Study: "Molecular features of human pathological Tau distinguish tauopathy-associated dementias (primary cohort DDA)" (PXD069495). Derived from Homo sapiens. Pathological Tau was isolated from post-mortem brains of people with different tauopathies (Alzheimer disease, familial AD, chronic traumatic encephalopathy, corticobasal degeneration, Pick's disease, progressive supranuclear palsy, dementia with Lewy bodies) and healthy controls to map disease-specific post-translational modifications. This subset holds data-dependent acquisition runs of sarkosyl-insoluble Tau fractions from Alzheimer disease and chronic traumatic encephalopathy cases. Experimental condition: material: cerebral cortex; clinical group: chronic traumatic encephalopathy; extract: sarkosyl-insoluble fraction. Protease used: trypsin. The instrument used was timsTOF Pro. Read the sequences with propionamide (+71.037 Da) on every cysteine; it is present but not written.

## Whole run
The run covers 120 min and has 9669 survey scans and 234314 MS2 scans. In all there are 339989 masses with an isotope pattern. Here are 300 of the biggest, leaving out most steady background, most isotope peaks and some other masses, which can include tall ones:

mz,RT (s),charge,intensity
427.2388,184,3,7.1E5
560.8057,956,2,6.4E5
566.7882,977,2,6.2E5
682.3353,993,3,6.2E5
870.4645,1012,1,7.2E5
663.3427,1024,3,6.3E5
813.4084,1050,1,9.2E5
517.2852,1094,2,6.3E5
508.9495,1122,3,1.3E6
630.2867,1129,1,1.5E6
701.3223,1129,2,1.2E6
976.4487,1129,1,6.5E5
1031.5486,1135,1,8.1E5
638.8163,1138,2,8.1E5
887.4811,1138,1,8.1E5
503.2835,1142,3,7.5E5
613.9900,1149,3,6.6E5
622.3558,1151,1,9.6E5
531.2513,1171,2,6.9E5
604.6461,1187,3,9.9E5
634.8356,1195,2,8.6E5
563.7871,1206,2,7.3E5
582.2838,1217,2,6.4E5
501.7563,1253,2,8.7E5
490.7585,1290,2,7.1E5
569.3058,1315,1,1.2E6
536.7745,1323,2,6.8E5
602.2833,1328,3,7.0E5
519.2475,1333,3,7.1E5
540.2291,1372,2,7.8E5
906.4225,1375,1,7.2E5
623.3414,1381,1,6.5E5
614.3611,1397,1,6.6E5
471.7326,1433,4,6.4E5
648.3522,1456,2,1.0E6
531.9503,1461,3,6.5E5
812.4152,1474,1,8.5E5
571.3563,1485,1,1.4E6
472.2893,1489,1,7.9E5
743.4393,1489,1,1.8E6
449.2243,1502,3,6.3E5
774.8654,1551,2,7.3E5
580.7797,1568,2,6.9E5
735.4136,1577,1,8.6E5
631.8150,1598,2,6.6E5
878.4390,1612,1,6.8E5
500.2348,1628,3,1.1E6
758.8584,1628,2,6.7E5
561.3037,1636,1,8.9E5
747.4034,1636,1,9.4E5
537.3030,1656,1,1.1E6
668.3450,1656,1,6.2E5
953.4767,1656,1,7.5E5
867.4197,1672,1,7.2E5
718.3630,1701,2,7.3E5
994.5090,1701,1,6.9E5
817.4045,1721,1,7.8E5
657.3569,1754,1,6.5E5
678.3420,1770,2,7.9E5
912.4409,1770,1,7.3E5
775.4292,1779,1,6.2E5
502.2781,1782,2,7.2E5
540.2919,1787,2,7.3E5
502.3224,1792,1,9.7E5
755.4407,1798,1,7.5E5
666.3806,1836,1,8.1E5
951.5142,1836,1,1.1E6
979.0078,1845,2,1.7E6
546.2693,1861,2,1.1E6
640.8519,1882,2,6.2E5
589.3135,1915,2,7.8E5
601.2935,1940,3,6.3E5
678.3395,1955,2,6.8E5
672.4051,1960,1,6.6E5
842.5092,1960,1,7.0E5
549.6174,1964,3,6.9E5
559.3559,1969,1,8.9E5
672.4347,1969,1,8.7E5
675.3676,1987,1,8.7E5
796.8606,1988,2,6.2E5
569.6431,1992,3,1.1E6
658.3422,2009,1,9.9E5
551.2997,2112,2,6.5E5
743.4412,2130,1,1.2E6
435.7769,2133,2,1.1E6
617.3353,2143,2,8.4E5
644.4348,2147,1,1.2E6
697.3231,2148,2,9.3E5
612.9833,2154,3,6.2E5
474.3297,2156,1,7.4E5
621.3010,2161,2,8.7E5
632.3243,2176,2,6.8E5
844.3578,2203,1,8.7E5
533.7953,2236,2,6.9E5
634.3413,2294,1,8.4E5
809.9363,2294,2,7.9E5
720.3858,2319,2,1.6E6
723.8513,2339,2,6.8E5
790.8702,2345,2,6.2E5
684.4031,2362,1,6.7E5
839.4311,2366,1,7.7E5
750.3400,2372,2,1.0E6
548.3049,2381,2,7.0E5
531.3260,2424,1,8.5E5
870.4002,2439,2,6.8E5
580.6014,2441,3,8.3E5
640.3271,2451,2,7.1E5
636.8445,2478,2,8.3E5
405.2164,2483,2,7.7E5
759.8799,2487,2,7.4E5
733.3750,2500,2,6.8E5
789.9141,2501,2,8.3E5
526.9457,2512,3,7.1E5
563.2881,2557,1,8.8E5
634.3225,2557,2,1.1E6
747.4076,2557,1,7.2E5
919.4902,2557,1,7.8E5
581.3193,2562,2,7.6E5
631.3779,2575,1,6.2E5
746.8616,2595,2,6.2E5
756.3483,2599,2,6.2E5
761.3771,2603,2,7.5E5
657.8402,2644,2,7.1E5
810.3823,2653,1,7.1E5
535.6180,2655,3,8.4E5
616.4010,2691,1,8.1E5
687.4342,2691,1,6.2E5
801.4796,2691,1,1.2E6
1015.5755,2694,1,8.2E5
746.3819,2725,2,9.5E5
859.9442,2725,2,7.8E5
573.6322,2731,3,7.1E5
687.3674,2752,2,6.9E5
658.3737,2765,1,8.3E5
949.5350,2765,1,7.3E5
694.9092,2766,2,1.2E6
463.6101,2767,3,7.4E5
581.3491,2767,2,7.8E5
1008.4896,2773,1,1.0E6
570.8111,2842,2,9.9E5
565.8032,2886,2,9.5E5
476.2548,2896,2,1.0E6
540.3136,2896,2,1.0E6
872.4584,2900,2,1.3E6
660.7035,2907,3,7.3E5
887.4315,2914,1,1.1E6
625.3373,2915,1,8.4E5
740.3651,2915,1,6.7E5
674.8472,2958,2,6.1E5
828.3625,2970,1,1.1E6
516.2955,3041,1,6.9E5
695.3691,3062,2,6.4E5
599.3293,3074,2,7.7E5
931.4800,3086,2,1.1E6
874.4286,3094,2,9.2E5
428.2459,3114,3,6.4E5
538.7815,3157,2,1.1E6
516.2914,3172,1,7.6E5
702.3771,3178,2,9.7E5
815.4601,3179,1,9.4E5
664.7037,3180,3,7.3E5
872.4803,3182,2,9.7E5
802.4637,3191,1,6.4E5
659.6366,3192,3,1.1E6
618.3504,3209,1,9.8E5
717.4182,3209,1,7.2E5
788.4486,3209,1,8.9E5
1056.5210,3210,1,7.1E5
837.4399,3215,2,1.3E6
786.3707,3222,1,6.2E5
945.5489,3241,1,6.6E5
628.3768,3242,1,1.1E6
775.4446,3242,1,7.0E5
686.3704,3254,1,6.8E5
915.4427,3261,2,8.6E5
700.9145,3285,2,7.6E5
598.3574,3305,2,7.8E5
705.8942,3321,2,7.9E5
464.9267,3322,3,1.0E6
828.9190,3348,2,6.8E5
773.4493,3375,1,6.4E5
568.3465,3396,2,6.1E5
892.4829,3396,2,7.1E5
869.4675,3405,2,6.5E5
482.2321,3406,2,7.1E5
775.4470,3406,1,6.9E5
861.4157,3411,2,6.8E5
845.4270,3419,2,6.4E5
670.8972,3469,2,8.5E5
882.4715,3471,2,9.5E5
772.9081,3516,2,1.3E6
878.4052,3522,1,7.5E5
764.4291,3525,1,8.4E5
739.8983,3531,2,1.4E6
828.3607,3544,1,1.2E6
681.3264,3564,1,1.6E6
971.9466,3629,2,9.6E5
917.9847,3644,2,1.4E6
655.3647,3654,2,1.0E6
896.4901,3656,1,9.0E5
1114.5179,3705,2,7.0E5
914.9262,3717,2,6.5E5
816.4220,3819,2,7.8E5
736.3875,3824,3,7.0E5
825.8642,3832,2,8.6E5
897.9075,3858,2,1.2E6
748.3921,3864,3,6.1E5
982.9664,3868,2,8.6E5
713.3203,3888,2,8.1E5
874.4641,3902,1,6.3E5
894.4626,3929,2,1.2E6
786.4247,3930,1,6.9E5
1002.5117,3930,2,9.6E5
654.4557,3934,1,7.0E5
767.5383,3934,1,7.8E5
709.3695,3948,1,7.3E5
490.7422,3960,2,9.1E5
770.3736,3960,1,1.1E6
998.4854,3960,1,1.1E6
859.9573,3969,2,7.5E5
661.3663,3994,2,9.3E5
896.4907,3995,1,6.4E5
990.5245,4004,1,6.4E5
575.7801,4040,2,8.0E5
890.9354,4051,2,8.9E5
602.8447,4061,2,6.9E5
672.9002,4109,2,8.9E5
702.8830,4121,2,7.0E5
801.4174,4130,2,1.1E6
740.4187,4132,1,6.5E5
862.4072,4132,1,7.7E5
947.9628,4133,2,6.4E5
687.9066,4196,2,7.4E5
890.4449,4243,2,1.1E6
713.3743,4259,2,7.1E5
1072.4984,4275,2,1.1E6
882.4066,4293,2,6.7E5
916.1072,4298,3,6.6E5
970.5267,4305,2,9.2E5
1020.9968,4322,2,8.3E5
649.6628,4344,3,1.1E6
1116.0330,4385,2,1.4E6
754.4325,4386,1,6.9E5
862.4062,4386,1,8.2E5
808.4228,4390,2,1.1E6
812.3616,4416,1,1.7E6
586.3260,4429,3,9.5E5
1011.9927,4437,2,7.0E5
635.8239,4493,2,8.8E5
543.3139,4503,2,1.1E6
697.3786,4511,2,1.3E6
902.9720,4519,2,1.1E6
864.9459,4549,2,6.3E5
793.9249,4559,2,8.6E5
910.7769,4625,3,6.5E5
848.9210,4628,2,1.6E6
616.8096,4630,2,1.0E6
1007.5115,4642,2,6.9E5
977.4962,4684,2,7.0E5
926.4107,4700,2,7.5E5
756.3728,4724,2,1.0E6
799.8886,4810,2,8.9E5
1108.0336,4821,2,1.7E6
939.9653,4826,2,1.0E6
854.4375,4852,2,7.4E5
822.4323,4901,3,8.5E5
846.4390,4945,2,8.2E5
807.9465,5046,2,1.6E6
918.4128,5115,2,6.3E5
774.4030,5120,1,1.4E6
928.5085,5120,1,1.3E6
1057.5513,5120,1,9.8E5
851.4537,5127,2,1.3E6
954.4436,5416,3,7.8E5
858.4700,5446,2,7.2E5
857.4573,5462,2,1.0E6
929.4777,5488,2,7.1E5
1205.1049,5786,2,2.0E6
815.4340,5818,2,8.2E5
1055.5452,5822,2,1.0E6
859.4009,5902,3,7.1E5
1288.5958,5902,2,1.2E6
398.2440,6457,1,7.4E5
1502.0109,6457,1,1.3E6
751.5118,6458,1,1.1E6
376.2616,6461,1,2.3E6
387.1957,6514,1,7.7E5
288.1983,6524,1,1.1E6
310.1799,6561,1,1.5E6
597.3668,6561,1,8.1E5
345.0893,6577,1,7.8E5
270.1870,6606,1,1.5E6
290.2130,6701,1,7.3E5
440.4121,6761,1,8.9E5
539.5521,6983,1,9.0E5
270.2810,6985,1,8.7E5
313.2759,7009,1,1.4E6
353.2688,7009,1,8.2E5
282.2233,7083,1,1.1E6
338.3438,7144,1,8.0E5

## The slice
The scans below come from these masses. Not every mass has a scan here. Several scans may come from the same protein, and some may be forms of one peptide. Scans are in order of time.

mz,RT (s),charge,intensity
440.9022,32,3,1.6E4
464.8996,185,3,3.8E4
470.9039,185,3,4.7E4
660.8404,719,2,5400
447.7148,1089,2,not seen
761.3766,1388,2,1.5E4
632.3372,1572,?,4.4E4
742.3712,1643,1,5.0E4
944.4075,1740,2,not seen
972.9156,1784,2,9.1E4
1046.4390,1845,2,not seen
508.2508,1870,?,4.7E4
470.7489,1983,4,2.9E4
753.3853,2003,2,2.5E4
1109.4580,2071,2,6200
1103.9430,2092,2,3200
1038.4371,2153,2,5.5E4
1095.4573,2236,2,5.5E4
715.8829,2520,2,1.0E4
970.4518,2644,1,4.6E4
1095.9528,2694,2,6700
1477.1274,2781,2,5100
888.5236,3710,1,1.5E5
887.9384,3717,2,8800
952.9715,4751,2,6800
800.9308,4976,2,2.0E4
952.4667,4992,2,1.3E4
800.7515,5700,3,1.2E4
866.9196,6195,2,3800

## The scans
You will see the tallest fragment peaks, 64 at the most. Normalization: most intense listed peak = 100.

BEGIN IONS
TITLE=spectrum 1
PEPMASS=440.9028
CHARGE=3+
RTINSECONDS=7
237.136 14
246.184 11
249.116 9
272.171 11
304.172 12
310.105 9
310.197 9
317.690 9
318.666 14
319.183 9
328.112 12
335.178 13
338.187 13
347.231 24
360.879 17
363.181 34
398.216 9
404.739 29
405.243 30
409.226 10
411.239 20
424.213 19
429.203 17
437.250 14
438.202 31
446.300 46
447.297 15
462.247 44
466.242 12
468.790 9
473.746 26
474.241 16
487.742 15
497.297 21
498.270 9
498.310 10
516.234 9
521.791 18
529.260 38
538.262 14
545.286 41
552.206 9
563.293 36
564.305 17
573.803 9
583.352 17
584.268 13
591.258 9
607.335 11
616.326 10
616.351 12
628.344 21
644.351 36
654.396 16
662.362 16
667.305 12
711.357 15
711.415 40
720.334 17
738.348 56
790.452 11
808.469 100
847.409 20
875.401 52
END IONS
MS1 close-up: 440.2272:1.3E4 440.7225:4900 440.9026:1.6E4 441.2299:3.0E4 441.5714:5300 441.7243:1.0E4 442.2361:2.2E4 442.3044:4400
Possible peptides:
1. (pyro)-EESGKPGAHVTVK 0.75
From: Heterogeneous nuclear ribonucleoproteins A2/B1 (HNRNPA2B1, P22626), if the peptide is right
Peak identities: 237.136 (internal HV); 246.184 (y2); 310.105 (b3-H2O); 319.183 (y6-NH3 2+); 328.112 (b3); 347.231 (y3); 360.879 (y11 3+); 363.181 (internal PGAH); 404.739 (y8 2+); 405.243 (y8 2+ isotope); 429.203 (b9-H2O 2+); 437.250 (internal HVTV); 438.202 (b9 2+); 446.300 (y4); 462.247 (internal PGAHV); 468.790 (y9 2+); 487.742 (b10 2+); 497.297 (y10 2+); 529.260 (b11-H2O 2+); 538.262 (b11 2+); 563.293 (internal PGAHVT); 583.352 (y5); 654.396 (y6); 667.305 (b7); 711.415 (y7); 720.334 (b8-H2O); 738.348 (b8); 790.452 (y8-H2O); 808.469 (y8); 847.409 (a9); 875.401 (b9)

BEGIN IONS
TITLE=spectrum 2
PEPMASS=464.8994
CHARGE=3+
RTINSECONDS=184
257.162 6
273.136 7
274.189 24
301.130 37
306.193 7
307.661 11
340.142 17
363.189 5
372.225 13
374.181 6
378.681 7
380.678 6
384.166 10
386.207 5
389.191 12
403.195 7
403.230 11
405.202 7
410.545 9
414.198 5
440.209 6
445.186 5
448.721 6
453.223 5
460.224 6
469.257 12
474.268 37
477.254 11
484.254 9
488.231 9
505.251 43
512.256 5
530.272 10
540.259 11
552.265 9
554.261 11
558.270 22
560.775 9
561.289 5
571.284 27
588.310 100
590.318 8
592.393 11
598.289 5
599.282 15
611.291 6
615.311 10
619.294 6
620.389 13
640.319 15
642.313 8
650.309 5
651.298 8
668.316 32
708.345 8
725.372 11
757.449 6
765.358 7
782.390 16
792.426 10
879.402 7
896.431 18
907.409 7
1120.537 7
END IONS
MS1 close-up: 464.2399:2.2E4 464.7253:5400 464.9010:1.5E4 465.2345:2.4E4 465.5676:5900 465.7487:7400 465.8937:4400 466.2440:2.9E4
Possible peptides:
1. YHT(-h2o)INGHNAEVR 0.90
From: Heterogeneous nuclear ribonucleoproteins A2/B1 (HNRNPA2B1, P22626)
Peak identities: 257.162 (y2-NH3); 273.136 (a2); 274.189 (y2); 301.130 (b2); 363.189 (y6 2+); 384.166 (b3); 386.207 (y3-NH3); 403.195 (b7 2+); 403.230 (y3); 410.545 (y11 3+); 414.198 (internal NAEV); 440.209 (y8-NH3 2+); 448.721 (y8 2+); 474.268 (y4); 571.284 (y5-NH3); 588.310 (y5); 611.291 (b5); 615.311 (y11 2+); 640.319 (a6); 650.309 (b6-H2O); 668.316 (b6); 708.345 (y6-NH3); 725.372 (y6); 765.358 (y7-NH3); 782.390 (y7); 879.402 (y8-NH3); 896.431 (y8)

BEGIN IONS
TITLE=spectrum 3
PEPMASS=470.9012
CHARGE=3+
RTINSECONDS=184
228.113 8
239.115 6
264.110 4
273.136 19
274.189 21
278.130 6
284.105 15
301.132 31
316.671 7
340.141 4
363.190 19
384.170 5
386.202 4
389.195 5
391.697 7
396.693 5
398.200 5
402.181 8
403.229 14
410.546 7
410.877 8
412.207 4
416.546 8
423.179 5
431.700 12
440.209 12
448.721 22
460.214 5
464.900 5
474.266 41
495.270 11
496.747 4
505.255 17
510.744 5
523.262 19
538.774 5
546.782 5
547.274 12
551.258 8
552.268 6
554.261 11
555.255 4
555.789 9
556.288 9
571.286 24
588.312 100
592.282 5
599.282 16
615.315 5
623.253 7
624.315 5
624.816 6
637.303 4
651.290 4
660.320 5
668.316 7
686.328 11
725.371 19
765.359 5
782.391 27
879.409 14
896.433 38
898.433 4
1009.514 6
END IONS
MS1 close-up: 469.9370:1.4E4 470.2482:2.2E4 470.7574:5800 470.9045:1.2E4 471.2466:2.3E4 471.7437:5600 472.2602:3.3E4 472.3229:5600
Compared with scan 2, the neutral mass is about 18.01 Da heavier. Shared peaks include scan 2's y3, y4, y5, y6, y6 2+, y7, y8 and y8 2+. Shifted by that mass, divided by the ion's charge: that scan's b3 to 402.181, b6 to 686.328, y11 2+ to 624.315, y11 3+ to 416.546.
Possible peptides:
1. YHTINGHNAEVR 0.99
From: Heterogeneous nuclear ribonucleoproteins A2/B1 (HNRNPA2B1, P22626)
Peak identities: 239.115 (internal HT); 273.136 (a2); 274.189 (y2); 301.132 (b2); 363.190 (y6 2+); 384.170 (b3-H2O); 386.202 (y3-NH3); 391.697 (y7 2+); 402.181 (b3); 403.229 (y3); 416.546 (y11 3+); 440.209 (y8-NH3 2+); 448.721 (y8 2+); 460.214 (b8-H2O 2+); 464.900 (parent-H2O 3+); 474.266 (y4); 496.747 (y9-NH3 2+); 505.255 (y9 2+); 546.782 (y10-H2O 2+); 547.274 (y10-NH3 2+); 555.789 (y10 2+); 556.288 (y10 2+ isotope); 571.286 (y5-NH3); 588.312 (y5); 615.315 (y11-H2O 2+); 624.315 (y11 2+); 624.816 (y11 2+ isotope); 668.316 (b6-H2O); 686.328 (b6); 725.371 (y6); 765.359 (y7-NH3); 782.391 (y7); 879.409 (y8-NH3); 896.433 (y8); 1009.514 (y9)

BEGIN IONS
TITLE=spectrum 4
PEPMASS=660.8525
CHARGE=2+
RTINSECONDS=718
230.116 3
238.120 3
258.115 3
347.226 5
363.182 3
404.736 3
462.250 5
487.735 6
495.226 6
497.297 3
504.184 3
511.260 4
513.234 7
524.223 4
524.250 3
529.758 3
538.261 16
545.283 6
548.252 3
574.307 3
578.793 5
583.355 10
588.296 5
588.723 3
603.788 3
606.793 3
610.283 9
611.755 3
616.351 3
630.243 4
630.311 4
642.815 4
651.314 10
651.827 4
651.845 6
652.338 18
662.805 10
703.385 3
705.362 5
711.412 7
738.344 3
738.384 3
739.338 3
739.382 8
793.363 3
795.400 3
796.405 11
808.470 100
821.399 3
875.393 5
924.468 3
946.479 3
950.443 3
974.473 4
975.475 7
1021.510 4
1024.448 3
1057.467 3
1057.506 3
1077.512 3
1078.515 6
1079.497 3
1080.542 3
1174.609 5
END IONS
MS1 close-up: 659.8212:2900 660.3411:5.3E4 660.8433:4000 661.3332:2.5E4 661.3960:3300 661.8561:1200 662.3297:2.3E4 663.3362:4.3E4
Possible peptides:
1. (pyro)-EESGKPGAHVTVK 0.65
From: Heterogeneous nuclear ribonucleoproteins A2/B1 (HNRNPA2B1, P22626), if the peptide is right
Peak identities: 347.226 (y3); 404.736 (y8 2+); 487.735 (b10 2+); 495.226 (b5-H2O); 497.297 (y10 2+); 513.234 (b5); 529.758 (b11-NH3 2+); 538.261 (b11 2+); 578.793 (b12-H2O 2+); 583.355 (y5); 610.283 (b6); 651.845 (parent-H2O 2+); 652.338 (parent-NH3 2+); 711.412 (y7); 738.344 (b8); 808.470 (y8); 875.393 (b9); 946.479 (a10); 974.473 (b10); 1057.506 (b11-H2O); 1174.609 (b12)

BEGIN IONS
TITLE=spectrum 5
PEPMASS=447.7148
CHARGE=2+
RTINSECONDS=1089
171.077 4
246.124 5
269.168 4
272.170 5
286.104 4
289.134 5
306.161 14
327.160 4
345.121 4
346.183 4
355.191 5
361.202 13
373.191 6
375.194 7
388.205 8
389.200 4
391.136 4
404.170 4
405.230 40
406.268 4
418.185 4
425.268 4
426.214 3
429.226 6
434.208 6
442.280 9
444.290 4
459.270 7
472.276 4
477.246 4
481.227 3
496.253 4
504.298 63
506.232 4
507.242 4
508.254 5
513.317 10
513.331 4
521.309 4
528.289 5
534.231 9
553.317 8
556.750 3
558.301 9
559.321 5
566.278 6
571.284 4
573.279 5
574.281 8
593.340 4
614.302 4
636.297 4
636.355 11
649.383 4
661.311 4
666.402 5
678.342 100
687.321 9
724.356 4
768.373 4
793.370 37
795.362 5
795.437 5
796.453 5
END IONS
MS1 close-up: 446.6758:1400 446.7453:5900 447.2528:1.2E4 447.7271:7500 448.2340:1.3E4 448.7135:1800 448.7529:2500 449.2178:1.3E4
Possible peptides:
1. TDCVVMR 0.99
From: Heterogeneous nuclear ribonucleoproteins A2/B1 (HNRNPA2B1, P22626) (or a close relative)
Peak identities: 289.134 (y2-NH3); 306.161 (y2); 373.191 (internal CVV); 388.205 (y3-NH3); 391.136 (b3); 405.230 (y3); 504.298 (y4); 661.311 (y5-NH3); 678.342 (y5); 793.370 (y6)

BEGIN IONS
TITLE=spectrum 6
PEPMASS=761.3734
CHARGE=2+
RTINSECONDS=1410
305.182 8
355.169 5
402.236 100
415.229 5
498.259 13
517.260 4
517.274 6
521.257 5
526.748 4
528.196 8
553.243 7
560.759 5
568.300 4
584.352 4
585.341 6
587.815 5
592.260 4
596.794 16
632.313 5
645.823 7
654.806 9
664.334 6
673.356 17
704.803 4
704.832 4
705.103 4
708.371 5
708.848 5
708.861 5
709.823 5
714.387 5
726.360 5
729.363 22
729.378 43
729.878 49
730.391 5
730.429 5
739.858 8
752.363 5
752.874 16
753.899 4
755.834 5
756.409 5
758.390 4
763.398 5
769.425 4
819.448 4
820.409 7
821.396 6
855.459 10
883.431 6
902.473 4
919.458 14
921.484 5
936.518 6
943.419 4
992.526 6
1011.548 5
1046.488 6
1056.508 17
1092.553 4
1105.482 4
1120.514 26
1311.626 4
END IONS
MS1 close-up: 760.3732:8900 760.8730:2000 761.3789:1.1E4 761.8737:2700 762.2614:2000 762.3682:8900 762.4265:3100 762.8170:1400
Possible peptides:
1. LTDCVVM(ox)RDPASK 0.99
From: Heterogeneous nuclear ribonucleoproteins A2/B1 (HNRNPA2B1, P22626)
Peak identities: 305.182 (y3); 402.236 (y4); 517.260 (y5); 560.759 (b9 2+); 596.794 (y10 2+); 673.356 (y6); 704.832 (y12 2+); 729.378 (parent-CH4SO 2+); 729.878 (parent-CH4SO 2+ isotope); 752.363 (parent-H2O 2+); 820.409 (y7); 919.458 (y8); 1056.508 (b9-CH4SO); 1120.514 (b9)

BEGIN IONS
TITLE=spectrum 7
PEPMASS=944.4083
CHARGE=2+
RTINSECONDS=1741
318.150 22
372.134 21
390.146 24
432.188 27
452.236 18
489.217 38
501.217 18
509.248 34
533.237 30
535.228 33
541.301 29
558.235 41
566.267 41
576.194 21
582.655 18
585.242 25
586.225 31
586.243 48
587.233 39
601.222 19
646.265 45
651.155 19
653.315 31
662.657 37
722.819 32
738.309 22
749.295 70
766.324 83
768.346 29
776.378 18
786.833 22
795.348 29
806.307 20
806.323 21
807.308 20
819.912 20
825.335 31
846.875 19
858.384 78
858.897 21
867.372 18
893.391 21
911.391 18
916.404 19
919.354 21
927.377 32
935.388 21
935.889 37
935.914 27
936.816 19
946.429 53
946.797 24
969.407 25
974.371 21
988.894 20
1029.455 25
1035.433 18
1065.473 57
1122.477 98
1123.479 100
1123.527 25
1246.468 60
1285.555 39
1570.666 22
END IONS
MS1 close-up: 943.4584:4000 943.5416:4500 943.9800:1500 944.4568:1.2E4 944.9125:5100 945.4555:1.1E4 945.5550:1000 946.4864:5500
Possible peptides:
1. GPYGGGNYGPGGSGGSGGYGGR 0.90
From: Heterogeneous nuclear ribonucleoproteins A2/B1 (HNRNPA2B1, P22626)
Peak identities: 318.150 (b3); 432.188 (b5); 489.217 (b6); 509.248 (y5); 533.237 (y13 2+); 566.267 (y6); 585.242 (b7-H2O); 586.225 (b7-NH3); 749.295 (b8-NH3); 766.324 (b8); 806.307 (b9-NH3); 807.308 (b9-NH3 isotope); 867.372 (y20 2+); 893.391 (y11-H2O); 911.391 (y11); 935.388 (parent-H2O 2+); 935.889 (parent-NH3 2+); 1065.473 (y13); 1122.477 (y14); 1123.479 (y14 isotope); 1285.555 (y15); 1570.666 (y19)

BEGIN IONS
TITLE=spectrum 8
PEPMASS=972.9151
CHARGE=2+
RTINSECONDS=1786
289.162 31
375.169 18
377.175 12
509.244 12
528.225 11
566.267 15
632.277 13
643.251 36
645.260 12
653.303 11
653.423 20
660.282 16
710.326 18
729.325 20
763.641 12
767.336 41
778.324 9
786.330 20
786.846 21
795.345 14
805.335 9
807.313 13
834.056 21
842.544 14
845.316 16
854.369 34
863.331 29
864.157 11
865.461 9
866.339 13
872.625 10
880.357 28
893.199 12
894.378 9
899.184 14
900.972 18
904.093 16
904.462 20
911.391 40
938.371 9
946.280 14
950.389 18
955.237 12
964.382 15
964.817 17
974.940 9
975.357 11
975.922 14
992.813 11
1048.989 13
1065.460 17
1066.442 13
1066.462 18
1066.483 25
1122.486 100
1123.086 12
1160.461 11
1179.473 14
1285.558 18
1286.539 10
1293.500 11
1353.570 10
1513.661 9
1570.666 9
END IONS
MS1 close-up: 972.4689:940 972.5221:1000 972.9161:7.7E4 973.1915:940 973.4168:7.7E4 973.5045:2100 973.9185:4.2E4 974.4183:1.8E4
Compared with scan 7, this peptide measures about 57.01 Da heavier. Recurring here: that scan's y5, y6, y11, y13, y14, y15 and y19. Moved by the same mass: that scan's b3 to 375.169 (b4 here).
Possible peptides:
1. GGPYGGGNYGPGGSGGSGGYGGR 0.99
From: Heterogeneous nuclear ribonucleoproteins A2/B1 (HNRNPA2B1, P22626)
Peak identities: 289.162 (y3); 375.169 (b4); 509.244 (y5); 528.225 (b7-H2O); 566.267 (y6); 632.277 (a8); 643.251 (b8-NH3); 653.303 (y7); 660.282 (b8); 710.326 (y8); 767.336 (y9); 805.335 (b9-H2O); 854.369 (y10); 863.331 (b10-NH3); 880.357 (b10); 894.378 (y11-NH3); 911.391 (y11); 950.389 (y12-H2O); 964.382 (parent-NH3 2+); 1065.460 (y13); 1066.462 (y13 isotope); 1122.486 (y14); 1160.461 (b14-H2O); 1285.558 (y15); 1513.661 (y18); 1570.666 (y19)

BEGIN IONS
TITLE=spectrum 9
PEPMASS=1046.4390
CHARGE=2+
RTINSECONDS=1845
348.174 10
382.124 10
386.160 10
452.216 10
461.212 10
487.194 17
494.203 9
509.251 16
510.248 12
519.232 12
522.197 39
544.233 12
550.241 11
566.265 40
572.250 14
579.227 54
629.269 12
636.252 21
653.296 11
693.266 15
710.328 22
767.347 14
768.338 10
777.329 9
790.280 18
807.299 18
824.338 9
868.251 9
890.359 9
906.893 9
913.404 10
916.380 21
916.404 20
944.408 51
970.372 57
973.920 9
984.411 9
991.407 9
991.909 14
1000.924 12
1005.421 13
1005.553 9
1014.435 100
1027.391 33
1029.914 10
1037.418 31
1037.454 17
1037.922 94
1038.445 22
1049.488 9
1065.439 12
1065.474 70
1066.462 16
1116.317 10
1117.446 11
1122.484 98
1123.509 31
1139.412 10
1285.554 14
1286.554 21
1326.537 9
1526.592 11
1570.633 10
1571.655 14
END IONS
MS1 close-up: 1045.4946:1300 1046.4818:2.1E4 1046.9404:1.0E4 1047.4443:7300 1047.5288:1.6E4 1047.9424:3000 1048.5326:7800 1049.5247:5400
Relative to scan 8, this peptide measures about 147.05 Da heavier. Recurring here: scan 8's y6, y7, y8, y9, y13, y14, y15 and y19. Moved by the same mass: scan 8's b10 to 1027.391 (b11 here).
Possible peptides:
1. M(ox)GGPYGGGNYGPGGSGGSGGYGGR 0.95
From: Heterogeneous nuclear ribonucleoproteins A2/B1 (HNRNPA2B1, P22626)
Peak identities: 452.216 (y4); 494.203 (a5); 509.251 (y5); 522.197 (b5); 566.265 (y6); 579.227 (b6); 629.269 (b8-CH4SO); 636.252 (b7); 653.296 (y7); 693.266 (b8); 710.328 (y8); 767.347 (y9); 777.329 (y19-NH3 2+); 790.280 (b9-NH3); 807.299 (b9); 906.893 (y21-H2O 2+); 944.408 (y22 2+); 970.372 (b10); 1014.435 (parent-CH4SO 2+); 1027.391 (b11); 1037.418 (parent-H2O 2+); 1037.922 (parent-NH3 2+); 1065.474 (y13); 1122.484 (y14); 1285.554 (y15); 1286.554 (y15 isotope); 1526.592 (b18); 1570.633 (y19)

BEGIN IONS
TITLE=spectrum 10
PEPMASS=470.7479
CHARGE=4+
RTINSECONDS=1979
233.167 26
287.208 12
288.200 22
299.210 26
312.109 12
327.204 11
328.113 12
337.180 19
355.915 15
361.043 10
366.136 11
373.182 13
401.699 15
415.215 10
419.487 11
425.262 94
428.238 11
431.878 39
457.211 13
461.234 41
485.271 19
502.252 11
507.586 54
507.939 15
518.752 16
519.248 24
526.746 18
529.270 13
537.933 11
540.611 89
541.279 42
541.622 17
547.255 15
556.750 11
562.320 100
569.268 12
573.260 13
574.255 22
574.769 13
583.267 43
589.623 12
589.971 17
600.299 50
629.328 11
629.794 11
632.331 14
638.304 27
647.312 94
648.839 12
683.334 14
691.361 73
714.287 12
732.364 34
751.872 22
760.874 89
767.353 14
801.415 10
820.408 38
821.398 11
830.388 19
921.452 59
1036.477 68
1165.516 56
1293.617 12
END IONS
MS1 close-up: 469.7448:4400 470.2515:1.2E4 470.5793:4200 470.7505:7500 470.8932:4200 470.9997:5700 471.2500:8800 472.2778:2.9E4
Possible peptides:
1. IFVGGIKEDTEEHHLR 0.50
2. LFVGGIKEDTEEHHLR 0.50
From: Heterogeneous nuclear ribonucleoproteins A2/B1 (HNRNPA2B1, P22626) (or a close relative)
Peak identities (top candidate): 233.167 (a2); 288.200 (y2); 299.210 (internal GIK); 327.204 (internal VGGI); 337.180 (y5-H2O 2+); 401.699 (y6-H2O 2+); 425.262 (y3); 431.878 (y10 3+); 461.234 (y7 2+); 507.586 (y13 3+); 518.752 (y8 2+); 540.611 (y14 3+); 562.320 (y4); 574.255 (y9-H2O 2+); 583.267 (y9 2+); 589.623 (y15 3+); 638.304 (y10-H2O 2+); 647.312 (y10 2+); 691.361 (y5); 732.364 (y12 2+); 751.872 (y13-H2O 2+); 760.874 (y13 2+); 801.415 (y14-H2O 2+); 820.408 (y6); 921.452 (y7); 1036.477 (y8); 1165.516 (y9); 1293.617 (y10)

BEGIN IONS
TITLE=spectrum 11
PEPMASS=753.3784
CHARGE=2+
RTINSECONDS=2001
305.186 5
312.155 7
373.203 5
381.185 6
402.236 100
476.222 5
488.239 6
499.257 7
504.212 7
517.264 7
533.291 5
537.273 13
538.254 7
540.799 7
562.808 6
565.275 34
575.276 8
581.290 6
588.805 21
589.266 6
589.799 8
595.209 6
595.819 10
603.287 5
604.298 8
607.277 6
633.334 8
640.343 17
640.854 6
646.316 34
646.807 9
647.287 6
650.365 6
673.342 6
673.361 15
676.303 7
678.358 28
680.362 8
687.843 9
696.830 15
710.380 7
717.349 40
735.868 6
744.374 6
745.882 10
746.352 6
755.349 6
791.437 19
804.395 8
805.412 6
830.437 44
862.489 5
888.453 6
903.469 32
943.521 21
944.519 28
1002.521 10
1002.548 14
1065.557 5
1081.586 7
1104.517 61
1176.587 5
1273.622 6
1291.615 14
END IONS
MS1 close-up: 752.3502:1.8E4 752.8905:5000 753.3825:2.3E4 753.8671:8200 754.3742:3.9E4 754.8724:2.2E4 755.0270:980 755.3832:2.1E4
Against scan 6, the neutral mass is about 15.99 Da lighter. Recurring here: scan 6's y3, y4, y5 and y6. Shifted by that mass, divided by the ion's charge: that scan's b9 to 1104.517, y8 to 903.469, y10 2+ to 588.805, y12 2+ to 696.830.
Possible peptides:
1. LTDCVVMRDPASK 0.99
From: Heterogeneous nuclear ribonucleoproteins A2/B1 (HNRNPA2B1, P22626)
Peak identities: 305.186 (y3); 312.155 (b3-H2O); 402.236 (y4); 499.257 (y5-H2O); 504.212 (b4); 517.264 (y5); 588.805 (y10 2+); 603.287 (b5); 646.316 (y11 2+); 673.361 (y6); 696.830 (y12 2+); 744.374 (parent-H2O 2+); 804.395 (y7); 903.469 (y8); 1002.548 (y9); 1104.517 (b9); 1176.587 (y10); 1273.622 (y11-H2O); 1291.615 (y11)

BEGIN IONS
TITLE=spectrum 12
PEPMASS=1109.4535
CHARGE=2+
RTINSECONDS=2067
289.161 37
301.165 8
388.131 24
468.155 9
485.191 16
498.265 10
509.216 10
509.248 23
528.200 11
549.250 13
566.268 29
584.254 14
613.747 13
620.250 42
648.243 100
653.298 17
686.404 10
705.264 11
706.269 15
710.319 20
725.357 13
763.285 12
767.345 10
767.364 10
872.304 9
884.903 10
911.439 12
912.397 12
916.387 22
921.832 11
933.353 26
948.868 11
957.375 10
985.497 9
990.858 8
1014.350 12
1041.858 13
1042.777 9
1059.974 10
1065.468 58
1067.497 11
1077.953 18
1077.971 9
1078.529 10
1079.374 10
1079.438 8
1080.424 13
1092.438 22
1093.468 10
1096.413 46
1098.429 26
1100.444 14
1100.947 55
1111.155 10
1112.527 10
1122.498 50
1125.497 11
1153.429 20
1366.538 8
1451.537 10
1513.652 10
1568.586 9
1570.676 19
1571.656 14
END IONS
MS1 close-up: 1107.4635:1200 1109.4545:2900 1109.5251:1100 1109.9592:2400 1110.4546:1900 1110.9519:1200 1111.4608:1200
Compared with scan 8, this peptide measures about 273.08 Da heavier. Shared peaks include that scan's y6, y7, y8, y9, y13, y14, y18 and y19. Moved by the same mass: that scan's b4 to 648.243 (b6 here), b8 to 933.353 (b10 here), b10 to 1153.429 (b12 here).
Possible peptides:
1. (fo)-NMGGPYGGGNYGPGGSGGSGGYGGR 0.75
From: Heterogeneous nuclear ribonucleoproteins A2/B1 (HNRNPA2B1, P22626), if the peptide is right
Peak identities: 289.161 (y3); 388.131 (b4); 468.155 (b5-NH3); 509.248 (y5); 549.250 (y6-NH3); 566.268 (y6); 620.250 (a6); 648.243 (b6); 653.298 (y7); 705.264 (b7); 710.319 (y8); 767.345 (y9); 933.353 (b10); 1065.468 (y13); 1079.374 (b11-NH3); 1096.413 (b11); 1100.444 (parent-H2O 2+); 1100.947 (parent-NH3 2+); 1122.498 (y14); 1153.429 (b12); 1451.537 (b16); 1513.652 (y18); 1570.676 (y19)

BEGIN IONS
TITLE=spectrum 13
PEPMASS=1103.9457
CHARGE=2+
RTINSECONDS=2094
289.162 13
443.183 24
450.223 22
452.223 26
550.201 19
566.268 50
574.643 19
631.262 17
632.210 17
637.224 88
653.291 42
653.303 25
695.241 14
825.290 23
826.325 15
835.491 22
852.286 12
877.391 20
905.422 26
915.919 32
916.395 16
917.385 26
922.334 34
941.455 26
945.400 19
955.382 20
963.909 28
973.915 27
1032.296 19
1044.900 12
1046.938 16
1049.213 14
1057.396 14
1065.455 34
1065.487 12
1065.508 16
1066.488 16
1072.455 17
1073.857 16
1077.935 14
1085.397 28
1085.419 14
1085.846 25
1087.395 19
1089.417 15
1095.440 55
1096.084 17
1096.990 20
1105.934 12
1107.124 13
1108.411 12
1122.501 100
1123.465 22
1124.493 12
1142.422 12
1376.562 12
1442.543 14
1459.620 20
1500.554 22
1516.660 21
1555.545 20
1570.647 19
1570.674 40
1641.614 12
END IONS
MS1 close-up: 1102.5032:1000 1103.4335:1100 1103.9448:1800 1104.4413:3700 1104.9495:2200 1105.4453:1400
Relative to scan 9, the neutral mass is about 115.01 Da heavier. Recurring here: scan 9's y4, y6, y7, y13 and y14. Moved by the same mass: that scan's b5 to 637.224 (b6 here), b9 to 922.334 (b10 here), b10 to 1085.397 (b11 here), b11 to 1142.422 (b12 here), b18 to 1641.614 (b19 here).
Possible peptides:
1. N(deam)M(ox)GGPYGGGNYGPGGSGGSGGYGGR 0.65
2. N(deam)MGGP(ox)YGGGNYGPGGSGGSGGYGGR 0.15
From: Heterogeneous nuclear ribonucleoproteins A2/B1 (HNRNPA2B1, P22626), if the peptide is right
Peak identities (top candidate): 289.162 (y3); 452.223 (y4); 566.268 (y6); 637.224 (b6); 653.303 (y7); 922.334 (b10); 963.909 (y23-H2O 2+); 1057.396 (a11); 1065.455 (y13); 1085.397 (b11); 1095.440 (parent-NH3 2+); 1122.501 (y14); 1142.422 (b12); 1570.674 (y19); 1641.614 (b19)

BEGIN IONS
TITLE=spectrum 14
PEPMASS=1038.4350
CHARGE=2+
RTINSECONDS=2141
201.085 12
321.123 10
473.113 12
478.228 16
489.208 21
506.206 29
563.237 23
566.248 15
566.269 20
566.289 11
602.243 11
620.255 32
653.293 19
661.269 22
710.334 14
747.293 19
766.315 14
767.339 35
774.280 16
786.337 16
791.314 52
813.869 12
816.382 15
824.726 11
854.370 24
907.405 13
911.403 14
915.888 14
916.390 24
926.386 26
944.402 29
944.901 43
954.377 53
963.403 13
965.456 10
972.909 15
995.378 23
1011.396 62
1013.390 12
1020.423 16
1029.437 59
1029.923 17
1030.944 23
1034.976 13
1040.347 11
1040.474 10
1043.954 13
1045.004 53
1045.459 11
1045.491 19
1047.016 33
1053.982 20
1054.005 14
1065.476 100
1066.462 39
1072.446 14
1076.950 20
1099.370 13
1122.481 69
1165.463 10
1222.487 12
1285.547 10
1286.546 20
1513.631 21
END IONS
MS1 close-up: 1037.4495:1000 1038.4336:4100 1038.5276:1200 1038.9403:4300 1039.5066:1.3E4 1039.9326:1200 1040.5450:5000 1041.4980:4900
Compared with scan 9, the neutral mass is about 16.01 Da lighter. Shared peaks include scan 9's y6, y7, y8, y9, y13, y14, y15 and y22 2+. Moved by the same mass: that scan's b7 to 620.255, b10 to 954.377, b11 to 1011.396.
Possible peptides:
1. MGGPYGGGNYGPGGSGGSGGYGGR 0.99
From: Heterogeneous nuclear ribonucleoproteins A2/B1 (HNRNPA2B1, P22626)
Peak identities: 506.206 (b5); 563.237 (b6); 566.269 (y6); 602.243 (b7-H2O); 620.255 (b7); 653.293 (y7); 710.334 (y8); 767.339 (y9); 774.280 (b9-NH3); 791.314 (b9); 854.370 (y10); 911.403 (y11); 915.888 (y21 2+); 916.390 (y21 2+ isotope); 926.386 (a10); 944.402 (y22 2+); 944.901 (y22 2+ isotope); 954.377 (b10); 972.909 (y23 2+); 1011.396 (b11); 1029.437 (parent-H2O 2+); 1029.923 (parent-NH3 2+); 1065.476 (y13); 1122.481 (y14); 1165.463 (b13); 1222.487 (b14); 1285.547 (y15); 1513.631 (y18)

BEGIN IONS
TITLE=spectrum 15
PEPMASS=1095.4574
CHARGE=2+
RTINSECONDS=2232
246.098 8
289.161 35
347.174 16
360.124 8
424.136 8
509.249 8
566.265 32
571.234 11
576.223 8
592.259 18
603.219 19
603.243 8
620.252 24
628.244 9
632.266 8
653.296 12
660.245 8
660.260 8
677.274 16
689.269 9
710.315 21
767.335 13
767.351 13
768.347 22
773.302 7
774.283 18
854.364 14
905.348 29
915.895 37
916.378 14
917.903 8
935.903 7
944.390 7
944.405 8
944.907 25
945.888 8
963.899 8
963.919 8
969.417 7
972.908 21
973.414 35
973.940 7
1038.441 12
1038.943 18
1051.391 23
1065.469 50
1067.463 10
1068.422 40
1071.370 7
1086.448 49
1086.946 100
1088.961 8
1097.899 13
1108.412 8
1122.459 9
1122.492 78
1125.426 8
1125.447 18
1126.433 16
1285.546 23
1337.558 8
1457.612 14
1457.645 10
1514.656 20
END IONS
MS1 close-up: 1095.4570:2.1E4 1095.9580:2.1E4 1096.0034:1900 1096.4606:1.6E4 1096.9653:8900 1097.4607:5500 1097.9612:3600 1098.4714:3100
Relative to scan 14, the neutral mass is about 114.04 Da heavier. Recurring here: scan 14's y9, y10, y13, y14, y15, y21 2+, y22 2+ and y23 2+. Moved by the same mass: scan 14's b5 to 620.252 (b6 here), b6 to 677.274 (b7 here), b9 to 905.348 (b10 here), b10 to 1068.422 (b11 here), b11 to 1125.447 (b12 here).
Possible peptides:
1. NMGGPYGGGNYGPGGSGGSGGYGGR 0.99
From: Heterogeneous nuclear ribonucleoproteins A2/B1 (HNRNPA2B1, P22626)
Peak identities: 289.161 (y3); 509.249 (y5); 566.265 (y6); 603.219 (b6-NH3); 620.252 (b6); 653.296 (y7); 660.245 (b7-NH3); 677.274 (b7); 710.315 (y8); 767.351 (y9); 773.302 (b9-H2O); 774.283 (b9-NH3); 854.364 (y10); 905.348 (b10); 915.895 (y21 2+); 935.903 (y22-NH3 2+); 944.405 (y22 2+); 963.919 (y23-H2O 2+); 972.908 (y23 2+); 973.414 (y23 2+ isotope); 1038.441 (y24 2+); 1038.943 (y24 2+ isotope); 1051.391 (b11-NH3); 1065.469 (y13); 1068.422 (b11); 1086.448 (parent-H2O 2+); 1086.946 (parent-NH3 2+); 1108.412 (b12-NH3); 1122.492 (y14); 1125.447 (b12); 1285.546 (y15)

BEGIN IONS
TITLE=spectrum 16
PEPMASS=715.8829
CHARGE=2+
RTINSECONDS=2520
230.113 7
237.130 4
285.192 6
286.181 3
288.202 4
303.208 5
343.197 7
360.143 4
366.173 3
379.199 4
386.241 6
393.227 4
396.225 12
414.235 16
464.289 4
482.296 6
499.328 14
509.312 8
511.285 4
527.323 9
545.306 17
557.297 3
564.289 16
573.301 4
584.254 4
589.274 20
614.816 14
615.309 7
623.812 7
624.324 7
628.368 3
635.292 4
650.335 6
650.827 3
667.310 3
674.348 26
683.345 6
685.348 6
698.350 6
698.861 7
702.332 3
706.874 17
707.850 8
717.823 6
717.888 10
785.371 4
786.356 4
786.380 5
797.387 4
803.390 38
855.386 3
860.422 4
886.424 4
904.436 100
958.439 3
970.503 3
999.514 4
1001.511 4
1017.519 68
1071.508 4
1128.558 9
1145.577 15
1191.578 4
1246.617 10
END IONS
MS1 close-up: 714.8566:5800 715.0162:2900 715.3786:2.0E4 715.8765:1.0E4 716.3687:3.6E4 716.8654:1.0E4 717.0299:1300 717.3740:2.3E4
Possible peptides:
1. LATQLTEEEQIR 0.99
From: RING finger protein 11 (RNF11, Q9Y3C5)
Peak identities: 230.113 (internal TQ); 286.181 (b3); 288.202 (y2); 343.197 (internal TQL); 360.143 (internal TEE); 386.241 (a4); 396.225 (b4-H2O); 414.235 (b4); 509.312 (b5-H2O); 527.323 (b5); 545.306 (y4); 564.289 (y9-H2O 2+); 573.301 (y9 2+); 614.816 (y10-H2O 2+); 615.309 (y10-NH3 2+); 623.812 (y10 2+); 628.368 (b6); 650.335 (y11-H2O 2+); 650.827 (y11-NH3 2+); 674.348 (y5); 706.874 (parent-H2O 2+); 785.371 (y6-H2O); 786.356 (y6-NH3); 803.390 (y6); 886.424 (y7-H2O); 904.436 (y7); 999.514 (y8-H2O); 1017.519 (y8); 1128.558 (y9-NH3); 1145.577 (y9); 1246.617 (y10)

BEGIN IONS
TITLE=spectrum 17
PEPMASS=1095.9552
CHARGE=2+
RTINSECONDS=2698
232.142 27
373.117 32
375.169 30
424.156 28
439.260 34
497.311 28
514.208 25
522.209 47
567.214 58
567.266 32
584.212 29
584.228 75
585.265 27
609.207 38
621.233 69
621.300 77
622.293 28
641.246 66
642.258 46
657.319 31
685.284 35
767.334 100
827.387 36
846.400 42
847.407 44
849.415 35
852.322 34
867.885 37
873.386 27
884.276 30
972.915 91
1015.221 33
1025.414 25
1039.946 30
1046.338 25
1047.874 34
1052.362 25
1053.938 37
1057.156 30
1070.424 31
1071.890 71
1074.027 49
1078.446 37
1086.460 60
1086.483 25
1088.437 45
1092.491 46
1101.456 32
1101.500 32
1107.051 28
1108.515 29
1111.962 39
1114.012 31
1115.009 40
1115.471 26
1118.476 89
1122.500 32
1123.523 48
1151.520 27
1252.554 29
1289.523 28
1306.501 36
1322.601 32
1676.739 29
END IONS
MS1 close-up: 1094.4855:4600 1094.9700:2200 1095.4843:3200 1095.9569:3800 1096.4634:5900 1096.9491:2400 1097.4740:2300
Possible peptides:
1. N(deam)MGGPYGGGNYGPGGSGGSGGYGGR 0.40
2. NMGGPYGGGNYGPGGSGGSGGYGGR via the M+1 peak 0.10
3. NMGGPYGGGN(deam)YGPGGSGGSGGYGGR 0.05
From: Heterogeneous nuclear ribonucleoproteins A2/B1 (HNRNPA2B1, P22626), if the peptide is right
Peak identities (top candidate): 232.142 (y2); 621.233 (b6); 767.334 (y9); 972.915 (y23 2+); 1052.362 (b11-NH3); 1122.500 (y14)

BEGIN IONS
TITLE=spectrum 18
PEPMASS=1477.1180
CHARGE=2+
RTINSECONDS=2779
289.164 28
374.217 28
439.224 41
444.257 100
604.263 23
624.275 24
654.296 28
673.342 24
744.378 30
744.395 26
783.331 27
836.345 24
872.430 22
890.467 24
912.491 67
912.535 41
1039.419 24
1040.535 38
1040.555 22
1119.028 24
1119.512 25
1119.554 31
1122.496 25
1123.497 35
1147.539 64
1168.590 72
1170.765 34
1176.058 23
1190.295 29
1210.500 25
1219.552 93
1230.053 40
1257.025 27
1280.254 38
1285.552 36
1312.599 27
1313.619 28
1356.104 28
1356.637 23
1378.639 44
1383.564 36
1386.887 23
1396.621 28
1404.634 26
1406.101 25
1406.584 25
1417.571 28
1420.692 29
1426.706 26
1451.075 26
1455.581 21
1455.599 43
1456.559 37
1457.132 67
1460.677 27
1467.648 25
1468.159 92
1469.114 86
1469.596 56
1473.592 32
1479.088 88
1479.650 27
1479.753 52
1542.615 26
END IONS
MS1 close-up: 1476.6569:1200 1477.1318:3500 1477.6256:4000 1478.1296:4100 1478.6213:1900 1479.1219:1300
Possible peptides:
1. SGNFGGSRN(deam)MGGPYGGGNYGPGGSGGSGGYGGR 0.25
2. SGN(deam)FGGSRNMGGPYGGGNYGPGGSGGSGGYGGR 0.20
From: Heterogeneous nuclear ribonucleoproteins A2/B1 (HNRNPA2B1, P22626), if the peptide is right
Peak identities (top candidate): 289.164 (y3); 1122.496 (y14); 1123.497 (y14 isotope); 1285.552 (y15); 1383.564 (b14)

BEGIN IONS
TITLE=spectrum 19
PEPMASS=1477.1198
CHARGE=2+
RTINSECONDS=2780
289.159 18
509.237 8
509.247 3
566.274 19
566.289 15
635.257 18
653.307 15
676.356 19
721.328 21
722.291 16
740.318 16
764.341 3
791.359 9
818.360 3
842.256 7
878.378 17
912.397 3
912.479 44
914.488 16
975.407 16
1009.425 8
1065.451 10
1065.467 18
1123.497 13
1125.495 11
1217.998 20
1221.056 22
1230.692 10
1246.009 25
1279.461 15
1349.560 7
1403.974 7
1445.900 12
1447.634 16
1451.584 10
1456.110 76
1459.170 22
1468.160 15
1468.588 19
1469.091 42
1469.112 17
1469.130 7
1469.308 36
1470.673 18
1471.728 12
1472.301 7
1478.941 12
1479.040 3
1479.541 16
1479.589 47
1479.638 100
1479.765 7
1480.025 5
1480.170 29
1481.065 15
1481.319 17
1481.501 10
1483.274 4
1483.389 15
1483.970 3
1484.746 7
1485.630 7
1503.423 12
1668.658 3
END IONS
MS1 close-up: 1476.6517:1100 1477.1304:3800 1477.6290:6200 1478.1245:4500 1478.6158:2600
Compared with scan 15, this peptide measures about 763.32 Da heavier. Recurring here: that scan's y3, y5, y6, y7 and y13. Moved by the same mass: that scan's b10 to 1668.658 (b18 here).
Possible peptides:
1. SGNFGGSRN(deam)MGGPYGGGNYGPGGSGGSGGYGGR 0.55
2. SGN(deam)FGGSRNMGGPYGGGNYGPGGSGGSGGYGGR 0.15
From: Heterogeneous nuclear ribonucleoproteins A2/B1 (HNRNPA2B1, P22626), if the peptide is right
Peak identities (top candidate): 289.159 (y3); 509.247 (y5); 566.274 (y6); 653.307 (y7); 740.318 (b16-H2O 2+); 878.378 (b9); 1009.425 (b10); 1065.467 (y13); 1246.009 (y28 2+); 1468.588 (parent-NH3 2+); 1469.091 (parent-NH3 2+ isotope); 1479.589 (b16-H2O); 1668.658 (b18)

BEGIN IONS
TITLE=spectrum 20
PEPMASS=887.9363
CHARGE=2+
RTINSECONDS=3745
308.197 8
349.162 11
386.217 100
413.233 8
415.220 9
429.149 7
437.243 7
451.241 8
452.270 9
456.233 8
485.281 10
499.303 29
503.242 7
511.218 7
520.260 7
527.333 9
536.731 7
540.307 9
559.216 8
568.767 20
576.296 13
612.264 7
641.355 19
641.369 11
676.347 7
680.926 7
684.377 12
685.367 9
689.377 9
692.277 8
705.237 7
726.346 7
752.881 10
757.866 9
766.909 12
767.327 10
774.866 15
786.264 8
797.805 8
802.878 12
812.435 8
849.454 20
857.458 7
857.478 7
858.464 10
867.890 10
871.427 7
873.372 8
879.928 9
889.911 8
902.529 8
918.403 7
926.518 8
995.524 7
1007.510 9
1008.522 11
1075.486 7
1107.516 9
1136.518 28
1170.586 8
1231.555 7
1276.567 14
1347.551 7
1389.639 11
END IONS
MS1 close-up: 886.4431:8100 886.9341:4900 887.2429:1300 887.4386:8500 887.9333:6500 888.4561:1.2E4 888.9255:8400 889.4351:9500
Possible peptides:
1. VNN(deam)GGCSTLCLAIPGGR 0.30
2. VN(deam)NGGCSTLCLAIPGGR 0.05
From: Low-density lipoprotein receptor-related protein 1B (LRP1B, Q9NZR2), if the peptide is right
Peak identities (top candidate): 386.217 (y4); 499.303 (y5); 857.458 (y8); 918.403 (b9); 1276.567 (b12); 1389.639 (b13)

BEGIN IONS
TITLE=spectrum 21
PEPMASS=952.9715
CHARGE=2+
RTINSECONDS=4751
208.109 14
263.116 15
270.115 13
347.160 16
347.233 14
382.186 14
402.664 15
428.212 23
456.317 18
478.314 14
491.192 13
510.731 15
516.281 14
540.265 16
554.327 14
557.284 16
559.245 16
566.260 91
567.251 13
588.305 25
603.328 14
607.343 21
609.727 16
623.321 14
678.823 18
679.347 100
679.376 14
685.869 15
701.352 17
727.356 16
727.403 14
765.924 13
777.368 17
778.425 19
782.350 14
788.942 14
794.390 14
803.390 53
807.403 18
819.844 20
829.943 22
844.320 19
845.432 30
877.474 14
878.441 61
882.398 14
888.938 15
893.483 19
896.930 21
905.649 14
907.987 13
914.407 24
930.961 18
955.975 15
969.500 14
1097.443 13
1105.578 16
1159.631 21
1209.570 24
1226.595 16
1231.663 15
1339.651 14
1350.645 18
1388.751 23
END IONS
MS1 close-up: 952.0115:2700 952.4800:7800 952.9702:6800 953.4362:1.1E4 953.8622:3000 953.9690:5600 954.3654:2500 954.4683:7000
Possible peptides:
1. LWWADQNLAQLGTCSK 0.99
From: Low-density lipoprotein receptor-related protein 1B (LRP1B, Q9NZR2)
Peak identities: 557.284 (b4); 566.260 (y5); 679.347 (y6); 701.352 (y13-H2O 2+); 794.390 (y14-H2O 2+); 803.390 (y14 2+); 807.403 (y7); 878.441 (y8); 914.407 (b7); 1105.578 (y10); 1209.570 (b10-NH3); 1226.595 (b10)

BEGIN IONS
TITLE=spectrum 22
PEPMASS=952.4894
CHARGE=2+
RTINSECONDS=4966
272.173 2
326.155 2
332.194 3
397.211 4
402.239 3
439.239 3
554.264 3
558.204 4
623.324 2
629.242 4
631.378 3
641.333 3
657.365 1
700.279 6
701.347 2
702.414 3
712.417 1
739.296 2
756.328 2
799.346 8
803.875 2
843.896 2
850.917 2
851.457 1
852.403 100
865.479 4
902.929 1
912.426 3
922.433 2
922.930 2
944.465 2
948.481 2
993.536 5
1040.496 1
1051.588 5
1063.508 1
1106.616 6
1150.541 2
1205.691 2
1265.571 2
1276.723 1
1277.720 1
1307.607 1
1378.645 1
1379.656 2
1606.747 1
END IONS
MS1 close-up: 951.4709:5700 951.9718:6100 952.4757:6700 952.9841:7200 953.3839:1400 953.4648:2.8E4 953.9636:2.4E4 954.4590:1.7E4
Possible peptides:
1. IADEYM(ox)IPIENLVNPR via the M+1 peak 0.65
From: Low-density lipoprotein receptor-related protein 1B (LRP1B, Q9NZR2), if the peptide is right
Peak identities: 272.173 (y2); 712.417 (y6); 739.296 (b6); 850.917 (y14-H2O 2+); 1051.588 (y9)

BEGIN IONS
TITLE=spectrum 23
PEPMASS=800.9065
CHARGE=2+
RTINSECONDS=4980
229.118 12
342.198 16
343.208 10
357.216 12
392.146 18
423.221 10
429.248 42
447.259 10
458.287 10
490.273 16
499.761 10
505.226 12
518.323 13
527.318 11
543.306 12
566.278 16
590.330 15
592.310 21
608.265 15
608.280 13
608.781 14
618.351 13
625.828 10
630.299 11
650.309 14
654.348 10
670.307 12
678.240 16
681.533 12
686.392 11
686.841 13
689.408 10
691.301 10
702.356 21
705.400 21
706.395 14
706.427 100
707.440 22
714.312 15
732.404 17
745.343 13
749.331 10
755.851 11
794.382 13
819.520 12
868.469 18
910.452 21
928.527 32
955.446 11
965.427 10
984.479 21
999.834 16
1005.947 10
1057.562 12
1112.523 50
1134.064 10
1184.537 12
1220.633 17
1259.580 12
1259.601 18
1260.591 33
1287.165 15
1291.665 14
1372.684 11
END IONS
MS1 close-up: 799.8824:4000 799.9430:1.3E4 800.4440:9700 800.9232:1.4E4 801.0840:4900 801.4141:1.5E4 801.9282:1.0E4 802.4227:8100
Possible peptides:
1. IDIFEDYIYGAGPK 0.99
From: Low-density lipoprotein receptor-related protein 1B (LRP1B, Q9NZR2)
Peak identities: 229.118 (b2); 342.198 (b3); 392.146 (internal FED); 429.248 (y5); 592.310 (y6); 630.299 (y11 2+); 686.841 (y12 2+); 705.400 (y7); 868.469 (y8); 1112.523 (y10); 1259.601 (y11); 1372.684 (y12)

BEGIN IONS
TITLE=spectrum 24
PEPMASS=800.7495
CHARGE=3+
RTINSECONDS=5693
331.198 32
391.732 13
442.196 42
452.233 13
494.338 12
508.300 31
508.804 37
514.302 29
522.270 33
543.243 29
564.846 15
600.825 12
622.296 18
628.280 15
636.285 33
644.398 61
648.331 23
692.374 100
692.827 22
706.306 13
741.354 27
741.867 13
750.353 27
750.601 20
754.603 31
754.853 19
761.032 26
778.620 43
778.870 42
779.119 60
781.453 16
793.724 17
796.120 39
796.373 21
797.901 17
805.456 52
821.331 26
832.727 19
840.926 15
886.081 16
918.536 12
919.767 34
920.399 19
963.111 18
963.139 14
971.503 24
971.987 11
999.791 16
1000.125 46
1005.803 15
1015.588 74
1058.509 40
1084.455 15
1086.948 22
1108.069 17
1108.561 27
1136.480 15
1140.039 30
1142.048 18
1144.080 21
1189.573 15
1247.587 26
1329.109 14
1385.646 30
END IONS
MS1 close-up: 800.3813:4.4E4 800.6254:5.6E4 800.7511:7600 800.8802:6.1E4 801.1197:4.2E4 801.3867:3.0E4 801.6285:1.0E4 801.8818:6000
Possible peptides:
1. IANDNSLNHEYLPILGLAEFR via the M+1 peak 0.90
From: Aspartate aminotransferase, cytoplasmic (GOT1, P17174)
Peak identities: 508.300 (y9 2+); 508.804 (y9 2+ isotope); 522.270 (y4); 564.846 (y10 2+); 636.285 (b11 2+); 692.374 (y6); 692.827 (b12 2+); 741.354 (b13 2+); 797.901 (b14 2+); 805.456 (y7); 918.536 (y8); 1015.588 (y9); 1108.069 (y19 2+); 1108.561 (y19 2+ isotope)
Further peaks fit a co-eluting peptide: SPQETYDVYCYVDHLDGDVFHLTVPSK/4 at m/z 800.37, with 331.198 (y3); 442.196 (b4); 543.243 (b5); 644.398 (y6); 706.306 (b6); 781.453 (y7); 821.331 (b7); 920.399 (b8)

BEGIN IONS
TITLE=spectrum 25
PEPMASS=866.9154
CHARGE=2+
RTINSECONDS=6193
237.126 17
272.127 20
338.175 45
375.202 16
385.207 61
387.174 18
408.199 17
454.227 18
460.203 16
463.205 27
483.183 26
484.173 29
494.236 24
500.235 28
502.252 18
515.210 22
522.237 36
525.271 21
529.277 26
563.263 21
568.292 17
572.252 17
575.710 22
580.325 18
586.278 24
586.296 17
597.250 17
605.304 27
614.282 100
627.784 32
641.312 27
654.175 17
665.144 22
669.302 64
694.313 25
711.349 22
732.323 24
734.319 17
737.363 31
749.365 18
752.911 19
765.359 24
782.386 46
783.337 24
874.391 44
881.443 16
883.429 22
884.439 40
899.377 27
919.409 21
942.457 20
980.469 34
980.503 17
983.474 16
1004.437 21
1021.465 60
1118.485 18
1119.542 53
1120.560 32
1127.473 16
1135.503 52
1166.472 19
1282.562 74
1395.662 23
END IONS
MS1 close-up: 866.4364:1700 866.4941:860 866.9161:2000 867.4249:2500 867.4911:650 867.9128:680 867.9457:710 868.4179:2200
Possible peptides:
1. GVDIDNPYFNFITAF 0.99
From: Low-density lipoprotein receptor-related protein 1B (LRP1B, Q9NZR2)
Peak identities: 237.126 (y2); 272.127 (b3); 338.175 (y3); 375.202 (internal NFI); 385.207 (b4); 500.235 (b5); 522.237 (internal NPYF); 572.252 (internal YFNF); 597.250 (b6-NH3); 614.282 (b6); 669.302 (internal PYFNF); 694.313 (b7-NH3); 782.386 (internal PYFNFI); 874.391 (b8); 1004.437 (b9-NH3); 1021.465 (b9); 1118.485 (b10-NH3); 1119.542 (y9); 1135.503 (b10); 1282.562 (b11); 1395.662 (b12)

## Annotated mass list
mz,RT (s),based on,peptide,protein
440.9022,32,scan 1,(pyro)-EESGKPGAHVTVK (uncertain),"HNRNPA2B1, if the peptide is right"
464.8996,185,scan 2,YHT(-h2o)INGHNAEVR,HNRNPA2B1
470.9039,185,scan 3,YHTINGHNAEVR,HNRNPA2B1
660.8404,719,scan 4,(pyro)-EESGKPGAHVTVK (uncertain),"HNRNPA2B1, if the peptide is right"
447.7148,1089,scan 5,TDCVVMR,HNRNPA2B1 (or a close relative)
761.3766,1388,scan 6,LTDCVVM(ox)RDPASK,HNRNPA2B1
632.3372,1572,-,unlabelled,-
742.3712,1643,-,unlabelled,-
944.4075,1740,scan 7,GPYGGGNYGPGGSGGSGGYGGR,HNRNPA2B1
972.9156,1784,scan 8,GGPYGGGNYGPGGSGGSGGYGGR,HNRNPA2B1
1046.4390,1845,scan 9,M(ox)GGPYGGGNYGPGGSGGSGGYGGR,HNRNPA2B1
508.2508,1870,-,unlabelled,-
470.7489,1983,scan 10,IFVGGIKEDTEEHHLR (I or L uncertain),HNRNPA2B1 (or a close relative)
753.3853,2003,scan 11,LTDCVVMRDPASK,HNRNPA2B1
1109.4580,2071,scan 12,(fo)-NMGGPYGGGNYGPGGSGGSGGYGGR (uncertain),"HNRNPA2B1, if the peptide is right"
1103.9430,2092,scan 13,N(deam)M(ox)GGPYGGGNYGPGGSGGSGGYGGR (uncertain),"HNRNPA2B1, if the peptide is right"
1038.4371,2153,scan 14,MGGPYGGGNYGPGGSGGSGGYGGR,HNRNPA2B1
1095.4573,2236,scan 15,NMGGPYGGGNYGPGGSGGSGGYGGR,HNRNPA2B1
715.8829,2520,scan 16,LATQLTEEEQIR,RNF11
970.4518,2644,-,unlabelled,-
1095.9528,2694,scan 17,N(deam)MGGPYGGGNYGPGGSGGSGGYGGR (only a guess),"HNRNPA2B1, if the peptide is right"
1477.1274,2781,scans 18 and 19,SGNFGGSRN(deam)MGGPYGGGNYGPGGSGGSGGYGGR (uncertain),"HNRNPA2B1, if the peptide is right"
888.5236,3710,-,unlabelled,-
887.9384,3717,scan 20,VNN(deam)GGCSTLCLAIPGGR (only a guess),"LRP1B, if the peptide is right"
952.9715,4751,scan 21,LWWADQNLAQLGTCSK,LRP1B
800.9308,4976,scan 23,IDIFEDYIYGAGPK,LRP1B
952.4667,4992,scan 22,IADEYM(ox)IPIENLVNPR via the M+1 peak (uncertain),"LRP1B, if the peptide is right"
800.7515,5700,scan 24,IANDNSLNHEYLPILGLAEFR via the M+1 peak,GOT1
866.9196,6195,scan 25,GVDIDNPYFNFITAF,LRP1B

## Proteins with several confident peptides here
- Scans 2, 3, 5, 6, 7, 8, 9, 10, 11, 14 and 15: 8 peptides of Heterogeneous nuclear ribonucleoproteins A2/B1 (HNRNPA2B1, P22626). These scans cover residues 47-59, 114-129, 174-185 and 326-350 of its 353 residues. 2 of the peptides could also come from a close relative. Scans 1, 4, 12, 13, 17, 18 and 19 may belong here too.
- Scans 21, 23 and 25: 3 peptides of Low-density lipoprotein receptor-related protein 1B (LRP1B, Q9NZR2). These scans cover residues 1586-1600, 1790-1805 and 4121-4134 of its 4599 residues. Scans 20 and 22 may belong here too.